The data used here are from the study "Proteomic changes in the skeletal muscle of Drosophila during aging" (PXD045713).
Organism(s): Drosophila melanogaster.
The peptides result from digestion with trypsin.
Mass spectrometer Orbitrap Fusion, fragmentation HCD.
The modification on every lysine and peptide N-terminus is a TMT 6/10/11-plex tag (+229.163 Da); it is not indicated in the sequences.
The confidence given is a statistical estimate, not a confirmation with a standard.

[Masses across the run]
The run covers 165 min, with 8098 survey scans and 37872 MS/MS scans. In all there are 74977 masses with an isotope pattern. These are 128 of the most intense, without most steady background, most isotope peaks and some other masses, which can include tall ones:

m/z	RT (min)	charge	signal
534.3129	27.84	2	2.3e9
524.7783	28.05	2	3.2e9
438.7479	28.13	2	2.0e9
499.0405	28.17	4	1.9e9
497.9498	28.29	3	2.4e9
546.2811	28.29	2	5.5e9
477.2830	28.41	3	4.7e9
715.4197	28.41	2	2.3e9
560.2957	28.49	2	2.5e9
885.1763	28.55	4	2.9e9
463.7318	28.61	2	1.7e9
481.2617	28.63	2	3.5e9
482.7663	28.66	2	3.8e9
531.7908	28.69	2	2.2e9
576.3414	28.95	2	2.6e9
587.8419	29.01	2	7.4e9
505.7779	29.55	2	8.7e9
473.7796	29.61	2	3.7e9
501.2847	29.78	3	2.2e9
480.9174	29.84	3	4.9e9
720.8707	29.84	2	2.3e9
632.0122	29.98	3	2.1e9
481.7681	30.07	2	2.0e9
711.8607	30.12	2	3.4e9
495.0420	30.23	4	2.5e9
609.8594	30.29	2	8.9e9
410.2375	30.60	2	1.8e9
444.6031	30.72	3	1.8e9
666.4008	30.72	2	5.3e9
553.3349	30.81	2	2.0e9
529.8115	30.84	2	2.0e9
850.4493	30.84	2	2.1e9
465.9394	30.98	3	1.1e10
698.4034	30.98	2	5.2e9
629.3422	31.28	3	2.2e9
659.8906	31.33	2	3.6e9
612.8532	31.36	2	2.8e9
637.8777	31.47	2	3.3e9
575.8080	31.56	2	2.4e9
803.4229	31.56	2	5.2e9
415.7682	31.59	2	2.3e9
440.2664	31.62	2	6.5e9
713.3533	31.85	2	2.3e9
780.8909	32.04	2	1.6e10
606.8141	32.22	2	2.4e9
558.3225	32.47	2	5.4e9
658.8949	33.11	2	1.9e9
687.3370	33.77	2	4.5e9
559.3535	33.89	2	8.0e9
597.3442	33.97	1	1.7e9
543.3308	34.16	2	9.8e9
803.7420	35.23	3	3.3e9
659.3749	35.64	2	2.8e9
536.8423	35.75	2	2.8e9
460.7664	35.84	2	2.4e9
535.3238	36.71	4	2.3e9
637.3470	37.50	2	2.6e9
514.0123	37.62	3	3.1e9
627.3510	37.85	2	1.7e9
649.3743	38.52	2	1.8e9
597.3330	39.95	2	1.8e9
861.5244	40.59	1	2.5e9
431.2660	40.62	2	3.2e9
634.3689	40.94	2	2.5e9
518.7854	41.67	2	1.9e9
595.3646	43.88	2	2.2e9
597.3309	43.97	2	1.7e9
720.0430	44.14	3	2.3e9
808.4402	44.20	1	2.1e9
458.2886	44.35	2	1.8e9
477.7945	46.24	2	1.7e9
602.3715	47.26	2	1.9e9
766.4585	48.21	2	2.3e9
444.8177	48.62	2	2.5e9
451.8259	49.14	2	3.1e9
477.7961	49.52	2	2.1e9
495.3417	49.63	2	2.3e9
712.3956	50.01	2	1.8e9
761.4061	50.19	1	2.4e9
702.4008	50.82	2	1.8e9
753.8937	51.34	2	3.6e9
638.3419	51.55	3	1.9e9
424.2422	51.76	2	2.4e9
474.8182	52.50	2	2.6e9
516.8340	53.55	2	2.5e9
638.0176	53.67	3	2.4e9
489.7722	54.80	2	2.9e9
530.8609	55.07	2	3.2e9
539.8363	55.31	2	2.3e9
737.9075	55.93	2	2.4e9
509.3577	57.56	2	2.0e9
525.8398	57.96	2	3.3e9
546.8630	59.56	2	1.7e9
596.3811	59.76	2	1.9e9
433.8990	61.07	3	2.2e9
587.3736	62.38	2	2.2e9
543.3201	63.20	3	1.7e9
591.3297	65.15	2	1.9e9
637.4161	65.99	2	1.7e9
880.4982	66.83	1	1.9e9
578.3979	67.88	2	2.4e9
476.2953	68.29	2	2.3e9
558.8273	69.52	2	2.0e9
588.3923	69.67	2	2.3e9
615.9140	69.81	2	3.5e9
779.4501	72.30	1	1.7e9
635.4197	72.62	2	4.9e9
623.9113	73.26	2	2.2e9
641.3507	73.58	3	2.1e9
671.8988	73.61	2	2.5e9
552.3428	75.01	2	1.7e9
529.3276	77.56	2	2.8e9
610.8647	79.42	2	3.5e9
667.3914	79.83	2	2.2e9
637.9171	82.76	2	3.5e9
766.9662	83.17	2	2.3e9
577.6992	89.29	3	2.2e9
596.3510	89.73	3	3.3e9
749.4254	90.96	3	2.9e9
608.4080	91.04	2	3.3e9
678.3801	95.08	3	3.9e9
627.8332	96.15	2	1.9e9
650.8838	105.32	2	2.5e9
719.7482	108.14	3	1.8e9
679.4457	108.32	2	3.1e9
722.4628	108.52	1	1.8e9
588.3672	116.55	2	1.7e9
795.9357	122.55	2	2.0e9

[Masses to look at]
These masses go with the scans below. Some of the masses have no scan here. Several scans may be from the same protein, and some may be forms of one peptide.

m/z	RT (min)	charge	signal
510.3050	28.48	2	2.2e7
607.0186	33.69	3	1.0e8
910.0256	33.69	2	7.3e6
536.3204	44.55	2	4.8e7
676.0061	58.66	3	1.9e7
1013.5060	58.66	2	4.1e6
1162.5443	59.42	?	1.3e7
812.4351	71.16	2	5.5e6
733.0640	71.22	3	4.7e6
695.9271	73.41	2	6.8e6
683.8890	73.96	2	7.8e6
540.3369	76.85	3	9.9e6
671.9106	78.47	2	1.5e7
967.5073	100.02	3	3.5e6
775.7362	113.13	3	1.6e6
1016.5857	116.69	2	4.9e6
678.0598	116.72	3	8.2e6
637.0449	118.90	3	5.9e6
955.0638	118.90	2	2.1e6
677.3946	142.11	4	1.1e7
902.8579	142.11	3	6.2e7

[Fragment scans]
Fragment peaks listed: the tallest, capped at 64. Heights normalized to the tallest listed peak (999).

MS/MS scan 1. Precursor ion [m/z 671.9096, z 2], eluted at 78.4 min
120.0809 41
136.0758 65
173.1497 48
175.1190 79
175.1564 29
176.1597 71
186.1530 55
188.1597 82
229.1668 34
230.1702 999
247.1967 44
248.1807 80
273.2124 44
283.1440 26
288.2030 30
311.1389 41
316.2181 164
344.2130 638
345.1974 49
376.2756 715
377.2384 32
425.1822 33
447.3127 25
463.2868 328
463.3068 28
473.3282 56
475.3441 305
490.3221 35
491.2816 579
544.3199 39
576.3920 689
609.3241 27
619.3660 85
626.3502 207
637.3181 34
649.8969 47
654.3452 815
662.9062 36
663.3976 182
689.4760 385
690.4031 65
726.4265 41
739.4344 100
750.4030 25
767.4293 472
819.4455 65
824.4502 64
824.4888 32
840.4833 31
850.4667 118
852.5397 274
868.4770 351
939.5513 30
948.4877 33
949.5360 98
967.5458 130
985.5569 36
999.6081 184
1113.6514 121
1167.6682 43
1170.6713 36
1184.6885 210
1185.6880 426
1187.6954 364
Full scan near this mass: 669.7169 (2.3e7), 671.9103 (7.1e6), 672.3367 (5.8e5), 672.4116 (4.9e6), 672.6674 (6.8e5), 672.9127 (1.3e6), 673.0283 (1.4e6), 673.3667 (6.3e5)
Peak assignments:
y1+ +K 376.2756
y2+ +V 475.3441
y3+ +T 576.3920
y4+ +I 689.4760
y5+ +Y 852.5397
y6+ +F 999.6081
b1+ +N 344.2130
b2+ +F 491.2816
b3+ +Y 654.3452
b4+ +I 767.4293
b5+ +T 868.4770
b6+ +V 967.5458
b3-NH3+ 637.3181
b4-NH3+ 750.4030
b5-H2O+ 850.4667
b6-H2O+ 949.5360
a1+ 316.2181
a2+ 463.2868
a3+ 626.3502
a4+ 739.4344
a5+ 840.4833
a6+ 939.5513
parent-H2O++ 662.9062
parent-NH3++ 663.3976
int(FY-CO) 283.1440
int(FY) 311.1389
Imm-F 120.0809
Imm-Y 136.0758
whole tag 230.1702
Best match: NFYITVK (99%)
From: RE26090p (CG15111, Q8IGV0)

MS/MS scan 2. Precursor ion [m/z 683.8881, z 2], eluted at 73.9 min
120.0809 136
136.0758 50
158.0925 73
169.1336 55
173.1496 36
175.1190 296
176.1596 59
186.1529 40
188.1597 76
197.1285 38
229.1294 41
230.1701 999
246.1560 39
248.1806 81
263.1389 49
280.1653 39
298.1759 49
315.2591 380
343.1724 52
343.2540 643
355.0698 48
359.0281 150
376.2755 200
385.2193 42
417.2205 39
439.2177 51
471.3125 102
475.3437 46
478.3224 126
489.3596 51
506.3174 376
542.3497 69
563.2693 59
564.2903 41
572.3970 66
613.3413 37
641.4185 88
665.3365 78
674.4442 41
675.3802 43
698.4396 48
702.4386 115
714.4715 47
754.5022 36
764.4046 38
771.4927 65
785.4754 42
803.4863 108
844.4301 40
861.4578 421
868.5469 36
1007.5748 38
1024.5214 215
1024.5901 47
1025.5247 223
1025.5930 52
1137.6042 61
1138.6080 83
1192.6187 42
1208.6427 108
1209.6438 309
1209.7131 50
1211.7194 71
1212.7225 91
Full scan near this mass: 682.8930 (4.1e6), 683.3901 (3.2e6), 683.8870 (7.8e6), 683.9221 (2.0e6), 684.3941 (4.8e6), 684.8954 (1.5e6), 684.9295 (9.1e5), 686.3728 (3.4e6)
Peak assignments:
y1+ +R 175.1190
y2+ +A 246.1560
y4+ +GN 417.2205
y5+ +F 564.2903
y6+ +T 665.3365
y7+ +V 764.4046
y8+ +P 861.4578
y9+ +Y 1024.5214
b1+ +L 343.2540
b2+ +Y 506.3174
b4+ +PV 702.4386
b5+ +T 803.4863
b7+ +FG 1007.5748
y1-NH3+ 158.0925
y2-NH3+ 229.1294
y3-NH3+ 343.1724
y8-NH3+ 844.4301
b5-H2O+ 785.4754
a1+ 315.2591
a2+ 478.3224
a4+ 674.4442
parent-NH3++ 675.3802
int(PV-CO) 169.1336
int(PV) 197.1285
int(PVT-H2O) 280.1653
int(PVT) 298.1759
Imm-F 120.0809
Imm-Y 136.0758
whole tag 230.1701
y9+ isotope 1025.5247
Best match: LYPVTFGNAR (99%)
From: Probable cytochrome P450 12c1, mitochondrial (Cyp12c1, Q9VVR9)

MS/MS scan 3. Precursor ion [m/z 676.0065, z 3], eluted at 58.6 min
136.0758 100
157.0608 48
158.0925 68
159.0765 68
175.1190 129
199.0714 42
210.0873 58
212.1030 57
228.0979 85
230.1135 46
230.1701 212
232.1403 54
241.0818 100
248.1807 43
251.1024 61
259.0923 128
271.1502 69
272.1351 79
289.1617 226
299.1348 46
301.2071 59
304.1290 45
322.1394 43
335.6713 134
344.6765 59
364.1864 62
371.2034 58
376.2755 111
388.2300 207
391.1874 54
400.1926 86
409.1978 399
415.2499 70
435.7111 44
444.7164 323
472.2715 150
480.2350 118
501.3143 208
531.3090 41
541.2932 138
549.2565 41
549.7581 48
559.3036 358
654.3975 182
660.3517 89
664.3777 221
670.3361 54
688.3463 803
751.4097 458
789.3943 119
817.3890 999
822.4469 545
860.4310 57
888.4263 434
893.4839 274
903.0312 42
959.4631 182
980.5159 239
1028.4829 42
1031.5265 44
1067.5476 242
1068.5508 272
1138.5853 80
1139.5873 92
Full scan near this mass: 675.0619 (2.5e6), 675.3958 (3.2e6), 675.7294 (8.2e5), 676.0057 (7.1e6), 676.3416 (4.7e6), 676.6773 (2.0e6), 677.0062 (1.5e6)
Peak assignments:
y1+ +R 175.1190
y2+ +G 232.1403
y3+ +G 289.1617
y4+ +V 388.2300
y5+ +L 501.3143
y6+ +Y 664.3777
y7+ +S 751.4097
y8+ +A 822.4469
y9+ +A 893.4839
y10+ +S 980.5159
y11+ +S 1067.5476
y12+ +A 1138.5853
b1+ +A 301.2071
b2+ +N 415.2499
b3+ +G 472.2715
b4+ +S 559.3036
b5+ +E 688.3463
b6+ +E 817.3890
b7+ +A 888.4263
b8+ +A 959.4631
y1-NH3+ 158.0925
y3-H2O+ 271.1502
y3-NH3+ 272.1351
y4-NH3+ 371.2034
b4-H2O+ 541.2932
b9-H2O+ 1028.4829
a4+ 531.3090
a5+ 660.3517
a6+ 789.3943
a7+ 860.4310
parent-NH3+++ 670.3361
int(AS) 159.0765
int(AAS-H2O) 212.1030
int(AAS) 230.1135
int(EE-H2O) 241.0818
int(SY) 251.1024
int(EE) 259.0923
int(ASY-H2O) 304.1290
int(ASY) 322.1394
int(SYL) 364.1864
Imm-Y 136.0758
whole tag 230.1701
y11+ isotope 1068.5508
y12+ isotope 1139.5873
Best match: ANGSEEAASSAASYLVGGR (99%)
From: RH60839p (rumpel, Q8MSS3)

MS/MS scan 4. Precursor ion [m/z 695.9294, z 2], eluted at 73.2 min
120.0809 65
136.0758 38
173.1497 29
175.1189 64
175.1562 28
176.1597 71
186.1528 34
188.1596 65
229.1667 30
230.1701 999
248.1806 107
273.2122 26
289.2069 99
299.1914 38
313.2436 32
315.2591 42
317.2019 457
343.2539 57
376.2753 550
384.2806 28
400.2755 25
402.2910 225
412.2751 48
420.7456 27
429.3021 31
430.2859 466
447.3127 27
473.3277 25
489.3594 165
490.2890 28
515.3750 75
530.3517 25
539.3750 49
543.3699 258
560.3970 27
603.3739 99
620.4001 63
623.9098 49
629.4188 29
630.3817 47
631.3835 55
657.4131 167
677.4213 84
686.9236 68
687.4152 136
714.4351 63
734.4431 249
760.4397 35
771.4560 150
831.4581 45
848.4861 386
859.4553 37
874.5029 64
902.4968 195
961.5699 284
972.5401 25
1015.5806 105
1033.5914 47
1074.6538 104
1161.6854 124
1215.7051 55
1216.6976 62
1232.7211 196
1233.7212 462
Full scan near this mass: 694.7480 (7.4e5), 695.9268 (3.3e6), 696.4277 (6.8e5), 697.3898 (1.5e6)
Peak assignments:
y1+ +K 376.2753
y2+ +L 489.3594
y3+ +M 620.4001
y4+ +G 677.4213
y5+ +G 734.4431
y6+ +N 848.4861
y7+ +I 961.5699
y8+ +I 1074.6538
b1+ +S 317.2019
b2+ +I 430.2859
b3+ +I 543.3699
b4+ +N 657.4131
b5+ +G 714.4351
b6+ +G 771.4560
b7+ +M 902.4968
b8+ +L 1015.5806
y3-NH3+ 603.3739
y6-NH3+ 831.4581
b2-H2O+ 412.2751
a1+ 289.2069
a2+ 402.2910
a3+ 515.3750
a4+ 629.4188
a7+ 874.5029
parent-H2O++ 686.9236
parent-NH3++ 687.4152
whole tag 230.1701
Best match: SIINGGMLK (99%)
From: GEO08380p1 (RPA3, Q9VYW3)

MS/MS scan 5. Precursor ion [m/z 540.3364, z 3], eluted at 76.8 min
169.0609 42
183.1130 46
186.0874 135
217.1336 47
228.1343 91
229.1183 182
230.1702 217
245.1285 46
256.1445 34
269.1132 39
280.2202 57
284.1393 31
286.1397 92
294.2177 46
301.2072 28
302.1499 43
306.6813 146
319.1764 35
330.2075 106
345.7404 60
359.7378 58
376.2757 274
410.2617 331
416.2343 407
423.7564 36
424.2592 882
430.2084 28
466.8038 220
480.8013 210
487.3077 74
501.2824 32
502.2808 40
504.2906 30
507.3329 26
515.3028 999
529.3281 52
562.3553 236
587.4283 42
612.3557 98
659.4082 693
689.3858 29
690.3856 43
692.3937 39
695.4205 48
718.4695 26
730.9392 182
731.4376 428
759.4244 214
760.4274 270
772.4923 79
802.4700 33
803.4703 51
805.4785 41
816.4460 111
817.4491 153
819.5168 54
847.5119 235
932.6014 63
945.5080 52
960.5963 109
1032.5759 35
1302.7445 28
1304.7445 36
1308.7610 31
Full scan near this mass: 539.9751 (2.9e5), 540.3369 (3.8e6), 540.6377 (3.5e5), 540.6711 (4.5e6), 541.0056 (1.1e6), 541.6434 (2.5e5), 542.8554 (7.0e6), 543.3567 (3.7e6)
Peak assignments:
y1+ +K 376.2757
y2+ +W 562.3553
y3+ +P 659.4082
y3++ 330.2075
y4+ +I 772.4923
y6+ +ME 1032.5759
b1+ +K 587.4283
b1++ 294.2177
b2+ +M 718.4695
b2++ 359.7378
b3+ +E 847.5119
b3++ 424.2592
b4+ +I 960.5963
b4++ 480.8013
b5++ +P 529.3281
a3+ 819.5168
a4+ 932.6014
whole tag 230.1702
Best match: KMEIPWK (99%)
From: Putative inorganic phosphate cotransporter (Dmel\CG2003, Q9V9S4)

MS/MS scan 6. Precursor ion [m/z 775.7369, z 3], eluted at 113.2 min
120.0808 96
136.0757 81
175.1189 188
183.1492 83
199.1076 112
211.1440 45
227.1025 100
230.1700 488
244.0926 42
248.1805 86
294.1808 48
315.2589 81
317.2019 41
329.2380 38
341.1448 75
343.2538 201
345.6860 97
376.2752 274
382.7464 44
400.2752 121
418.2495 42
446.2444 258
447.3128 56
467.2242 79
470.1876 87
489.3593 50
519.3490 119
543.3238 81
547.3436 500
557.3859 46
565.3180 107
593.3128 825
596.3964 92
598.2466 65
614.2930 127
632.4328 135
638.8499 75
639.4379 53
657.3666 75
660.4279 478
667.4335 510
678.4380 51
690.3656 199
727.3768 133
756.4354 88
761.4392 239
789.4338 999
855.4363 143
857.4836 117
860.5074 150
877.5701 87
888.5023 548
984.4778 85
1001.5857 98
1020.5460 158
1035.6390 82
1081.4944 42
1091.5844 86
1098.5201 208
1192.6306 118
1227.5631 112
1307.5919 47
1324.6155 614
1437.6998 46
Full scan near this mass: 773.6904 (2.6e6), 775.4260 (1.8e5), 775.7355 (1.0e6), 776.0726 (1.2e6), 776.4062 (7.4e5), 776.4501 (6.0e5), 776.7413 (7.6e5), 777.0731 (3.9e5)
Peak assignments:
y1+ +R 175.1189
y3+ +YE 467.2242
y4+ +F 614.2930
y5+ +L 727.3768
y6+ +Q 855.4363
y7+ +E 984.4778
y8+ +N 1098.5201
y9+ +E 1227.5631
y10+ +P 1324.6155
y11+ +L 1437.6998
b1+ +S 317.2019
b2+ +E 446.2444
b3+ +F 593.3128
b4+ +P 690.3656
b5+ +V 789.4338
b6+ +V 888.5023
b7+ +L 1001.5857
y8-NH3+ 1081.4944
y10-NH3+ 1307.5919
a2+ 418.2495
a3+ 565.3180
a5+ 761.4392
a6+ 860.5074
int(LP-CO) 183.1492
int(PE-CO) 199.1076
int(LP) 211.1440
int(PE) 227.1025
int(EN) 244.0926
int(PEN) 341.1448
int(PENE) 470.1876
int(PENEQ) 598.2466
Imm-F 120.0808
Imm-Y 136.0757
whole tag 230.1700
Best match: SEFPVVLPENEQLFYER (99%)
From: RE26090p (CG15111, Q8IGV0)

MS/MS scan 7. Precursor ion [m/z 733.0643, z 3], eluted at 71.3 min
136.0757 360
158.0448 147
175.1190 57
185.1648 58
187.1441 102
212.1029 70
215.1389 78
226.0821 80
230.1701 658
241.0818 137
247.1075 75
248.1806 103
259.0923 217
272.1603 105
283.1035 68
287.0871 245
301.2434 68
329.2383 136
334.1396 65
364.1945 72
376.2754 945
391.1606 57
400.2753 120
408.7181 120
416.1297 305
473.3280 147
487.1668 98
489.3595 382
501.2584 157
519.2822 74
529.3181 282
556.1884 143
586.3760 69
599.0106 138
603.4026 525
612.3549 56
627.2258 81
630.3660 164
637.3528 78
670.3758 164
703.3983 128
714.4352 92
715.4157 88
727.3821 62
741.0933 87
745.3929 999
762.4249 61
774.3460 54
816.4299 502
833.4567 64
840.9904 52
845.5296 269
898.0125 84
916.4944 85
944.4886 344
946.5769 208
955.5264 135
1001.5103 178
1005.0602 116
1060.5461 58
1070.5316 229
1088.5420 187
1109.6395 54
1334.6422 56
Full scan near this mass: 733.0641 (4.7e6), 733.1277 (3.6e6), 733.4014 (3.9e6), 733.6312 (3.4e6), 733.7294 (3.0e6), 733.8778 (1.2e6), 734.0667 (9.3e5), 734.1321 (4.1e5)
Peak assignments:
y1+ +K 376.2754
y2+ +L 489.3595
y3+ +N 603.4026
y5+ +LE 845.5296
y6+ +T 946.5769
y7+ +Y 1109.6395
b1+ +V 329.2383
b2+ +A 400.2753
b3+ +E 529.3181
b4+ +T 630.3660
b5+ +D 745.3929
b6+ +A 816.4299
b7+ +Q 944.4886
b8+ +G 1001.5103
b9+ +S 1088.5420
y3-NH3+ 586.3760
y4-H2O+ 714.4352
y4-NH3+ 715.4157
b4-H2O+ 612.3549
b9-H2O+ 1070.5316
b11-H2O+ 1334.6422
a1+ 301.2434
a7+ 916.4944
a9+ 1060.5461
parent-NH3+++ 727.3821
int(TL-CO) 187.1441
int(TL) 215.1389
Imm-Y 136.0757
whole tag 230.1701
Best match: VAETDAQGSYTLENLK (99%)
From: FI04003p (CG1371-RA, B9EQR0)

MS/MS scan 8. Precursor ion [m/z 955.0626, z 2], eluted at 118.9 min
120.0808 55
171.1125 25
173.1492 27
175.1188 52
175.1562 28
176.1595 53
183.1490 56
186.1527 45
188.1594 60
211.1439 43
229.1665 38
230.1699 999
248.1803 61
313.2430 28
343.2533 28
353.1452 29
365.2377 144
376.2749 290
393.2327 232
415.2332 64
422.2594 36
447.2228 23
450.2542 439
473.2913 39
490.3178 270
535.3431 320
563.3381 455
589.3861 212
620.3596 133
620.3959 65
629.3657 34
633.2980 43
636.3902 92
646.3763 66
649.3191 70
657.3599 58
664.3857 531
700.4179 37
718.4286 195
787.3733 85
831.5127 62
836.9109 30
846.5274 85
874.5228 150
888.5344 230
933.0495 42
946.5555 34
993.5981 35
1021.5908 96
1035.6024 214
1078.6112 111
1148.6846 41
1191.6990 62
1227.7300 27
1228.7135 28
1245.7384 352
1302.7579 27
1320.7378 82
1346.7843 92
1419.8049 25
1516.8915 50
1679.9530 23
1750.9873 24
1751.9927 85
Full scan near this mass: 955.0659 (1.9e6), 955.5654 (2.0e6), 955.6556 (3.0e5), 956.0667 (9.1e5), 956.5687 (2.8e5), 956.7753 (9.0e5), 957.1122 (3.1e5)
Peak assignments:
y1+ +K 376.2749
y2+ +N 490.3178
y3+ +V 589.3861
y4+ +E 718.4286
y5+ +I 831.5127
y6+ +G 888.5344
y7+ +F 1035.6024
y8+ +I 1148.6846
y9+ +P 1245.7384
y10+ +T 1346.7843
y12+ +GI 1516.8915
b1+ +Y 393.2327
b2+ +G 450.2542
b3+ +I 563.3381
b4+ +T 664.3857
b6+ +PI 874.5228
b7+ +F 1021.5908
b8+ +G 1078.6112
b9+ +I 1191.6990
b10+ +E 1320.7378
b11+ +V 1419.8049
y2-NH3+ 473.2913
y4-H2O+ 700.4179
y9-H2O+ 1227.7300
y9-NH3+ 1228.7135
b4-H2O+ 646.3763
a1+ 365.2377
a2+ 422.2594
a3+ 535.3431
a4+ 636.3902
a6+ 846.5274
a7+ 993.5981
parent-NH3++ 946.5555
int(GI) 171.1125
int(PI-CO) 183.1490
int(PI) 211.1439
int(PIFG) 415.2332
int(FGIE) 447.2228
int(PIFGIE) 657.3599
Imm-F 120.0808
whole tag 230.1699
Best match: YGITPIFGIEVNK (99%)
From: Neprilysin-like 21 (Nepl21, Q9Y136)

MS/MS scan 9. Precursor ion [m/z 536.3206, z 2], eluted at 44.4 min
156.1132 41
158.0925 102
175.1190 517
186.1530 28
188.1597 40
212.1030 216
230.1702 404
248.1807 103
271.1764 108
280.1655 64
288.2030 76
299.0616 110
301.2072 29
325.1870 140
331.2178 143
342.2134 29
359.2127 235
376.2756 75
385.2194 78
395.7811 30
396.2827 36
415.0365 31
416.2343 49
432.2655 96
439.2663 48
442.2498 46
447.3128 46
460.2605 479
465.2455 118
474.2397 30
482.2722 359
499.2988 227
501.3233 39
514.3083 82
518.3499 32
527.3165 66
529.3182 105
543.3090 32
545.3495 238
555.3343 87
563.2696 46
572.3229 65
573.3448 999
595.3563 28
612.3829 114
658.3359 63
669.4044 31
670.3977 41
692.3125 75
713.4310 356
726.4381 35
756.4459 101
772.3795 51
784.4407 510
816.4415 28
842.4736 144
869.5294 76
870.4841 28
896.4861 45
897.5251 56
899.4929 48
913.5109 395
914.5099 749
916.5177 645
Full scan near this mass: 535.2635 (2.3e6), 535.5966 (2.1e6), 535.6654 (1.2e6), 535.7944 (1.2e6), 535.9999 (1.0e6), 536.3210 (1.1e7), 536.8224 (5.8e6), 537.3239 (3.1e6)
Peak assignments:
y1+ +R 175.1190
y2+ +L 288.2030
y4+ +PN 499.2988
y5+ +L 612.3829
y6+ +T 713.4310
b1+ +E 359.2127
b2+ +T 460.2605
b3+ +L 573.3448
b4+ +P 670.3977
b5+ +N 784.4407
b6+ +L 897.5251
y1-NH3+ 158.0925
y2-NH3+ 271.1764
y3-NH3+ 385.2194
y4-NH3+ 482.2722
y5-NH3+ 595.3563
b2-H2O+ 442.2498
b3-H2O+ 555.3343
a1+ 331.2178
a2+ 432.2655
a3+ 545.3495
a5+ 756.4459
a6+ 869.5294
parent-H2O++ 527.3165
int(PN) 212.1030
int(LPN) 325.1870
whole tag 230.1702
Best match: ETLPNLR (99%)
From: Neprilysin-like 21 (Nepl21, Q9Y136)

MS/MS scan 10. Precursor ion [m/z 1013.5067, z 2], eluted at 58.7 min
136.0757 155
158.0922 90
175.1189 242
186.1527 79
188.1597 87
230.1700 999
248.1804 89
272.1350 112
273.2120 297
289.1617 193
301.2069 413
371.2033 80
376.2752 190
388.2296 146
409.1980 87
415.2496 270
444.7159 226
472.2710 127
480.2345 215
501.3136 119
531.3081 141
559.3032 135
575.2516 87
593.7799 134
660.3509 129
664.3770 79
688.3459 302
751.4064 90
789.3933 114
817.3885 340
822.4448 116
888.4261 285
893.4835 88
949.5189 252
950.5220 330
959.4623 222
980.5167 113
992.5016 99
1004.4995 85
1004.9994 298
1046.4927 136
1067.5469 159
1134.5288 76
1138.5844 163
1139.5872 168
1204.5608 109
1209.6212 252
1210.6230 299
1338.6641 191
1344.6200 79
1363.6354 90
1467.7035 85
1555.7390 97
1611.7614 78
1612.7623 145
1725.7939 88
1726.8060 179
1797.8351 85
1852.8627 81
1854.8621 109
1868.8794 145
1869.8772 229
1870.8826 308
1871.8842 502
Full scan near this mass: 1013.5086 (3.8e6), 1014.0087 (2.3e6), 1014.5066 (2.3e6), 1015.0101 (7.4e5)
Same neutral mass as scan 3, in a different charge state and at about the same time. Shared peaks include that scan's y5+, y6+, y7+, y8+, y9+, y10+, y11+ and y12+.
Peak assignments:
y1+ +R 175.1189
y3+ +GG 289.1617
y4+ +V 388.2296
y5+ +L 501.3136
y6+ +Y 664.3770
y7+ +S 751.4064
y8+ +A 822.4448
y9+ +A 893.4835
y10+ +S 980.5167
y11+ +S 1067.5469
y12+ +A 1138.5844
y13+ +A 1209.6212
y14+ +E 1338.6641
y15+ +E 1467.7035
y17+ +GS 1611.7614
y18+ +N 1725.7939
b1+ +A 301.2069
b2+ +N 415.2496
b3+ +G 472.2710
b4+ +S 559.3032
b5+ +E 688.3459
b6+ +E 817.3885
b7+ +A 888.4261
b8+ +A 959.4623
b9+ +S 1046.4927
b11+ +SA 1204.5608
y1-NH3+ 158.0922
y3-NH3+ 272.1350
y4-NH3+ 371.2033
b13-H2O+ 1344.6200
a1+ 273.2120
a4+ 531.3081
a5+ 660.3509
a6+ 789.3933
parent-H2O++ 1004.4995
parent-NH3++ 1004.9994
Imm-Y 136.0757
whole tag 230.1700
y12+ isotope 1139.5872
y13+ isotope 1210.6230
y17+ isotope 1612.7623
y18+ isotope 1726.8060
Best match: ANGSEEAASSAASYLVGGR (99%)
From: RH60839p (rumpel, Q8MSS3)

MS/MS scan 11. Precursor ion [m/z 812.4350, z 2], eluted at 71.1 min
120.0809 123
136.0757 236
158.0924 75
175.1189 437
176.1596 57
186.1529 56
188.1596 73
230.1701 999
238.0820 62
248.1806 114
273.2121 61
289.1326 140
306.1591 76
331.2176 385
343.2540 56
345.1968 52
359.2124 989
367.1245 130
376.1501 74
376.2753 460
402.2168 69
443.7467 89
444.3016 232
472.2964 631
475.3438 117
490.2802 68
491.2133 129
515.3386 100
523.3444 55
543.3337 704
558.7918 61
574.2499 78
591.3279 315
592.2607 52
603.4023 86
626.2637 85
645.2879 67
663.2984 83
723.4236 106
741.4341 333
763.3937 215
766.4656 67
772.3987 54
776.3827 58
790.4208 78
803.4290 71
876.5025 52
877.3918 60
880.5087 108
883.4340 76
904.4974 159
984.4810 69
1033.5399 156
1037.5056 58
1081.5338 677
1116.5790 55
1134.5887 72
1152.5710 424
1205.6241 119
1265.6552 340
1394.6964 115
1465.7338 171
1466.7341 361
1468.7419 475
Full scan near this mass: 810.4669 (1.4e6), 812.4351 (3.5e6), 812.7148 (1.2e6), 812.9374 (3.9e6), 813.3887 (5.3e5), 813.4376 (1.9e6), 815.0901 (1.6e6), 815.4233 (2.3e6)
Peak assignments:
y1+ +R 175.1189
y2+ +M 306.1591
y4+ +AL 490.2802
y5+ +T 591.3279
y7+ +YE 883.4340
y8+ +T 984.4810
y9+ +P 1081.5338
y10+ +A 1152.5710
y11+ +I 1265.6552
b1+ +E 359.2124
b2+ +I 472.2964
b3+ +A 543.3337
b5+ +PT 741.4341
b6+ +Y 904.4974
b7+ +E 1033.5399
b8+ +T 1134.5887
b9+ +A 1205.6241
y1-NH3+ 158.0924
y2-NH3+ 289.1326
y3-NH3+ 402.2168
b5-H2O+ 723.4236
b8-H2O+ 1116.5790
a1+ 331.2176
a2+ 444.3016
a3+ 515.3386
a6+ 876.5025
parent-H2O++ 803.4290
int(PTYE) 491.2133
int(PTYET) 592.2607
int(PTYETA) 663.2984
Imm-Y 136.0757
whole tag 230.1701
Best match: EIAPTYETALMR (99%)
From: Carnitine O-octanoyltransferase, isoform A (CROT, Q9VB02)

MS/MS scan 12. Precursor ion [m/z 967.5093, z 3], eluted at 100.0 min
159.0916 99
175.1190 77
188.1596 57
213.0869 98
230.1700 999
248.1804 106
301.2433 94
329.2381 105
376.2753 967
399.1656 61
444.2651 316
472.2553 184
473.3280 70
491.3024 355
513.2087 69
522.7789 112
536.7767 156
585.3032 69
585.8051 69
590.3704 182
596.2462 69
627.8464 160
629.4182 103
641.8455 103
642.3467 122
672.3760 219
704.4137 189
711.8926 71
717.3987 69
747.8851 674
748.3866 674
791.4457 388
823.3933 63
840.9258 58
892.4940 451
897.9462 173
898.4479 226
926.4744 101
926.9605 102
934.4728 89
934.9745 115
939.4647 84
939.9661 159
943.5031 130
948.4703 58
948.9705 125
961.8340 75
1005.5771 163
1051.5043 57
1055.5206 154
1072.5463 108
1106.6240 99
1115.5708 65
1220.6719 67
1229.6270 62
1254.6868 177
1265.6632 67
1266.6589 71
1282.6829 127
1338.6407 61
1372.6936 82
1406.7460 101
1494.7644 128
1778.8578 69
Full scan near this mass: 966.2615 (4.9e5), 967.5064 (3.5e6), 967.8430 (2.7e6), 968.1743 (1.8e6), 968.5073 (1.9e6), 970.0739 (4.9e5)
Peak assignments:
y1+ +K 376.2753
y2+ +D 491.3024
y3+ +V 590.3704
y4+ +N 704.4137
y5+ +S 791.4457
y6+ +T 892.4940
y7+ +L 1005.5771
y8+ +T 1106.6240
y9+ +N 1220.6719
y10+ +W 1406.7460
b1+ +V 329.2381
b2+ +D 444.2651
b4+ +LD 672.3760
b6+ +RD 943.5031
b6++ 472.2553
b7+ +E 1072.5463
b7++ 536.7767
b8++ +P 585.3032
b9+ +L 1282.6829
b9++ 641.8455
b11+ +PD 1494.7644
b11++ 747.8851
b12++ +W 840.9258
b13++ +N 897.9462
b14++ +T 948.4703
b6-NH3+ 926.4744
b9-NH3+ 1265.6632
b14-H2O++ 939.4647
a1+ 301.2433
a9+ 1254.6868
parent-NH3+++ 961.8340
int(PD) 213.0869
int(PDW) 399.1656
int(PDWN) 513.2087
Imm-W 159.0916
whole tag 230.1700
b8++ isotope 585.8051
b9++ isotope 642.3467
b11++ isotope 748.3866
b13++ isotope 898.4479
b14-H2O++ isotope 939.9661
b14++ isotope 948.9705
b9-NH3+ isotope 1266.6589
Best match: VDLDRDEPLPDWNTLTSNVDK (99%)
From: FIG4 phosphoinositide 5-phosphatase (FIG4, Q9VR06)

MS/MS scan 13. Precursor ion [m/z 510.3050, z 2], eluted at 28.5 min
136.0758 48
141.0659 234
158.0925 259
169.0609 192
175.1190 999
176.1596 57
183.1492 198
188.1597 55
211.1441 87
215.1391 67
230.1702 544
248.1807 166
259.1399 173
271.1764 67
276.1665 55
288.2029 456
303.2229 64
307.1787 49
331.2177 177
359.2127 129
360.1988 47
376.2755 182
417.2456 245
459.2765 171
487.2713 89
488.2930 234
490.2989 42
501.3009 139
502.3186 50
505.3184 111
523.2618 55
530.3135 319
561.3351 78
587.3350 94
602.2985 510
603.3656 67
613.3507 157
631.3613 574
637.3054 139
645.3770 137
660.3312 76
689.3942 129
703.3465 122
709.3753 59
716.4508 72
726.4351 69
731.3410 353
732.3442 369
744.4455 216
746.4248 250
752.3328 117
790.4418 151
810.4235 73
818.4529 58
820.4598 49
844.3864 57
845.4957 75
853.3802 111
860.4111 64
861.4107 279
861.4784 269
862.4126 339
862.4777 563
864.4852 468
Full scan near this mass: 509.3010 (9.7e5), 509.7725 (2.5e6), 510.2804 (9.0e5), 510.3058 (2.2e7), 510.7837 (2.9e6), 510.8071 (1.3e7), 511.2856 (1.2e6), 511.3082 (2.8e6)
Peak assignments:
y1+ +R 175.1190
y2+ +T 276.1665
y4+ +TI 490.2989
y5+ +A 561.3351
y6+ +Q 689.3942
b1+ +T 331.2177
b2+ +Q 459.2765
b3+ +A 530.3135
b4+ +T 631.3613
b5+ +I 744.4455
b6+ +T 845.4957
y1-NH3+ 158.0925
y2-NH3+ 259.1399
b4-H2O+ 613.3507
b5-H2O+ 726.4351
a1+ 303.2229
a3+ 502.3186
a4+ 603.3656
a5+ 716.4508
parent-H2O++ 501.3009
whole tag 230.1702
Best match: TQATITR (99%)
From: phosphatidylinositol-3,5-bisphosphate 3-phosphatase (mtm, Q9VMI9)

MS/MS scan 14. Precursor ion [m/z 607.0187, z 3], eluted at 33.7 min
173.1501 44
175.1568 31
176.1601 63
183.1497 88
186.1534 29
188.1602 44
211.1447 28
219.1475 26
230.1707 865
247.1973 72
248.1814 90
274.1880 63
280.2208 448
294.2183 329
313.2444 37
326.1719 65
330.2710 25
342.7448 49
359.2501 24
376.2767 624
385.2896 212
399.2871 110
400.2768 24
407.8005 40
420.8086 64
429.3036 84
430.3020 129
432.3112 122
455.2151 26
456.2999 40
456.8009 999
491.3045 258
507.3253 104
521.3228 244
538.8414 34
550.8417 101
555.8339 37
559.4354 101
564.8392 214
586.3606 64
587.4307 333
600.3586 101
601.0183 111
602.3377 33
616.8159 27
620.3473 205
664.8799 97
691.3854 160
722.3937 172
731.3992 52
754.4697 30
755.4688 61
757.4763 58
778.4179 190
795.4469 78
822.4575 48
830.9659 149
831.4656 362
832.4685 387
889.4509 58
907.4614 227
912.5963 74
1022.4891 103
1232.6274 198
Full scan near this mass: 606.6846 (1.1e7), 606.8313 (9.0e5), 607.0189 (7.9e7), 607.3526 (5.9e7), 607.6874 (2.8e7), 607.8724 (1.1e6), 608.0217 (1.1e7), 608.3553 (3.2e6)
Peak assignments:
y1+ +K 376.2767
y2+ +D 491.3045
y3+ +E 620.3473
y4+ +A 691.3854
y5+ +S 778.4179
y6+ +E 907.4614
y7+ +D 1022.4891
y9+ +PI 1232.6274
y9++ 616.8159
b1+ +K 587.4307
b1++ 294.2183
b2++ +P 342.7448
b3++ +I 399.2871
b4+ +D 912.5963
b4++ 456.8009
b5++ +E 521.3228
b6++ +S 564.8392
b7++ +A 600.3586
b8++ +E 664.8799
b9++ +D 722.3937
y1-NH3+ 359.2501
y3-H2O+ 602.3377
y6-H2O+ 889.4509
b6-H2O++ 555.8339
a1+ 559.4354
parent-H2O+++ 601.0183
int(PI-CO) 183.1497
int(PI) 211.1447
int(PID) 326.1719
int(PIDE) 455.2151
whole tag 230.1707
Best match: KPIDESAEDK (98%)
From: Tenectin isoform 1 (tnc, D0UGE6)

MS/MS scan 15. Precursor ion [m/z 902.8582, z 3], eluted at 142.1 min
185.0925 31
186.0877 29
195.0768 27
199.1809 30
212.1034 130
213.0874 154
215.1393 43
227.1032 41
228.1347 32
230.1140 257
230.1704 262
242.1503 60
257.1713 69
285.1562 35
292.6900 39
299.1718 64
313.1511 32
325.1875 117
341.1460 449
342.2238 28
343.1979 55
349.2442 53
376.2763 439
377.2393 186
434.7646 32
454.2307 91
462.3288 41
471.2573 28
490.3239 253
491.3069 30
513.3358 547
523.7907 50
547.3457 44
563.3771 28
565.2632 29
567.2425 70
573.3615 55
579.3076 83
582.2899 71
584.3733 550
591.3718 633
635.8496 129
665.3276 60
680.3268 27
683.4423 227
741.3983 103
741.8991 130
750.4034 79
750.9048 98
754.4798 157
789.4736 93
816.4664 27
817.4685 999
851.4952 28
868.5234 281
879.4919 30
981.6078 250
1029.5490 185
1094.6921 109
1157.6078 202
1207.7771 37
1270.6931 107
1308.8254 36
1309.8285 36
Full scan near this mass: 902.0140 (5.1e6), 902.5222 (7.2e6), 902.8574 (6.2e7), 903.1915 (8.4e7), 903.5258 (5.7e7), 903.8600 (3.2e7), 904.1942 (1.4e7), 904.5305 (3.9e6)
Peak assignments:
y1+ +K 376.2763
y2+ +H 513.3358
y2++ 257.1713
y3+ +A 584.3733
y3++ 292.6900
y4+ +V 683.4423
y4++ 342.2238
y5+ +A 754.4798
y6+ +N 868.5234
y6++ 434.7646
y7+ +I 981.6078
y7++ 491.3069
y8+ +I 1094.6921
y9+ +L 1207.7771
y10+ +T 1308.8254
b1+ +F 377.2393
b2+ +I 490.3239
b3+ +T 591.3718
b5+ +PE 817.4685
b7+ +PD 1029.5490
b8+ +Q 1157.6078
b9+ +L 1270.6931
y6-NH3+ 851.4952
b3-H2O+ 573.3615
a1+ 349.2442
a2+ 462.3288
a3+ 563.3771
a5+ 789.4736
int(PD-CO) 185.0925
int(NA) 186.0877
int(QT-H2O) 212.1034
int(PD) 213.0874
int(IT) 215.1393
int(PE) 227.1032
int(IN) 228.1347
int(QT) 230.1140
int(QL) 242.1503
int(NAV) 285.1562
int(INA) 299.1718
int(LQT-H2O) 325.1875
int(PDQ) 341.1460
int(LQT) 343.1979
int(PDQL) 454.2307
int(QLQT) 471.2573
int(PEPDQ) 567.2425
int(PDQLQ) 582.2899
int(PEPDQL) 680.3268
whole tag 230.1704
y10+ isotope 1309.8285
Best match: FITPEPDQLQTLIINAVAHK (99%)
From: FI04003p (CG1371-RA, B9EQR0)

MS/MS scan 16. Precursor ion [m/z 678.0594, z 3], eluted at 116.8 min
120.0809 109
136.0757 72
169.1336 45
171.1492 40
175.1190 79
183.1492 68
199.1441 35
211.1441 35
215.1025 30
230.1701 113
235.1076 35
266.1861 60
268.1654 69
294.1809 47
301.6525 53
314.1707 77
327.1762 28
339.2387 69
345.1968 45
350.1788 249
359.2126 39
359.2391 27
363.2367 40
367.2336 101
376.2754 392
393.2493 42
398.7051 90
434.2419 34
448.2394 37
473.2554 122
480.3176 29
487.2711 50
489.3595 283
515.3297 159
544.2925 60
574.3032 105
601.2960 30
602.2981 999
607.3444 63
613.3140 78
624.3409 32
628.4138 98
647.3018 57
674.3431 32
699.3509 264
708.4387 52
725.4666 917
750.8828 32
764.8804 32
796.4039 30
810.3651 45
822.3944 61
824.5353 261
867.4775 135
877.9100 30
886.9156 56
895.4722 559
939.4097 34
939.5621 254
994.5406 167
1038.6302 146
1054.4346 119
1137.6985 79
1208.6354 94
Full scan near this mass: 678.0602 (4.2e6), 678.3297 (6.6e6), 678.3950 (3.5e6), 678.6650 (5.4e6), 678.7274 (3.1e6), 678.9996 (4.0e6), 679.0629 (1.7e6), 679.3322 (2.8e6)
Peak assignments:
y1+ +R 175.1190
y3+ +IA 359.2391
y5+ +GV 515.3297
y6+ +L 628.4138
y7+ +P 725.4666
y7++ 363.2367
y8+ +V 824.5353
y9+ +D 939.5621
y10+ +V 1038.6302
y11+ +V 1137.6985
b1+ +D 345.1968
b2+ +Q 473.2554
b3+ +E 602.2981
b4+ +P 699.3509
b5+ +P 796.4039
b6+ +V 895.4722
b7+ +V 994.5406
b9+ +VD 1208.6354
y7-NH3+ 708.4387
a3+ 574.3032
a6+ 867.4775
int(VV-CO) 171.1492
int(PL-CO) 183.1492
int(VV) 199.1441
int(PL) 211.1441
int(VD) 215.1025
int(PLG) 268.1654
int(PPV) 294.1809
int(VVD) 314.1707
int(VPLG) 367.2336
int(PPVV) 393.2493
int(PLGVI) 480.3176
int(PPVVVD) 607.3444
whole tag 230.1701
Best match: DQEPPVVVDVPLGVIAR (99%)
From: phosphatidylinositol-3,5-bisphosphate 3-phosphatase (mtm, Q9VMI9)

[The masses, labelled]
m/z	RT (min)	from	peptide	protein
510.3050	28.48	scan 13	TQATITR	mtm
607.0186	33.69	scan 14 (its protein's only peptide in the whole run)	KPIDESAEDK	tnc (rests on one peptide)
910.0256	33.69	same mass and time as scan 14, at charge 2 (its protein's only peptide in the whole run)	KPIDESAEDK	tnc (rests on one peptide)
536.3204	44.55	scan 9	ETLPNLR	Nepl21
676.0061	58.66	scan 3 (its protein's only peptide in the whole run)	ANGSEEAASSAASYLVGGR	rumpel (rests on one peptide)
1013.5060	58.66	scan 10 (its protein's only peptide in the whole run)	ANGSEEAASSAASYLVGGR	rumpel (rests on one peptide)
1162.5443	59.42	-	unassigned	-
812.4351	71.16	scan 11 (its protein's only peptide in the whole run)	EIAPTYETALMR	CROT (rests on one peptide)
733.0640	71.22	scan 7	VAETDAQGSYTLENLK	FI04003p (B9EQR0)
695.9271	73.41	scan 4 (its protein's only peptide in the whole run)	SIINGGMLK	RPA3 (rests on one peptide)
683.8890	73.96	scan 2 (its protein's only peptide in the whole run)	LYPVTFGNAR	Cyp12c1 (rests on one peptide)
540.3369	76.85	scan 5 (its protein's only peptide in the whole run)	KMEIPWK	Putative inorganic phosphate cotransporter (Q9V9S4) (rests on one peptide)
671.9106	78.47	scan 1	NFYITVK	RE26090p (Q8IGV0)
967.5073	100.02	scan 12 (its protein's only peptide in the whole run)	VDLDRDEPLPDWNTLTSNVDK	FIG4 (rests on one peptide)
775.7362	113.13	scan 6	SEFPVVLPENEQLFYER	RE26090p (Q8IGV0)
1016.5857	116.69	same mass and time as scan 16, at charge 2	DQEPPVVVDVPLGVIAR	mtm
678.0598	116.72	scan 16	DQEPPVVVDVPLGVIAR	mtm
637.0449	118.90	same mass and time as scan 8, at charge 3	YGITPIFGIEVNK	Nepl21
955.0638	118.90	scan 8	YGITPIFGIEVNK	Nepl21
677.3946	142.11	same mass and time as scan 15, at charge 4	FITPEPDQLQTLIINAVAHK	FI04003p (B9EQR0)
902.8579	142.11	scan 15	FITPEPDQLQTLIINAVAHK	FI04003p (B9EQR0)

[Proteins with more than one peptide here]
- Scans 1 and 6: 2 peptides of RE26090p (CG15111, Q8IGV0). These scans cover residues 90-96 and 158-174 of its 411 residues.
- Scans 7 and 15: 2 peptides of FI04003p (CG1371-RA, B9EQR0). These scans cover residues 346-361 and 640-659 of its 1200 residues.
- Scans 8 and 9: 2 peptides of Neprilysin-like 21 (Nepl21, Q9Y136). These scans cover residues 181-193 and 630-636 of its 707 residues.
- Scans 13 and 16: 2 peptides of phosphatidylinositol-3,5-bisphosphate 3-phosphatase (mtm, Q9VMI9). These scans cover residues 92-108 and 257-263 of its 619 residues.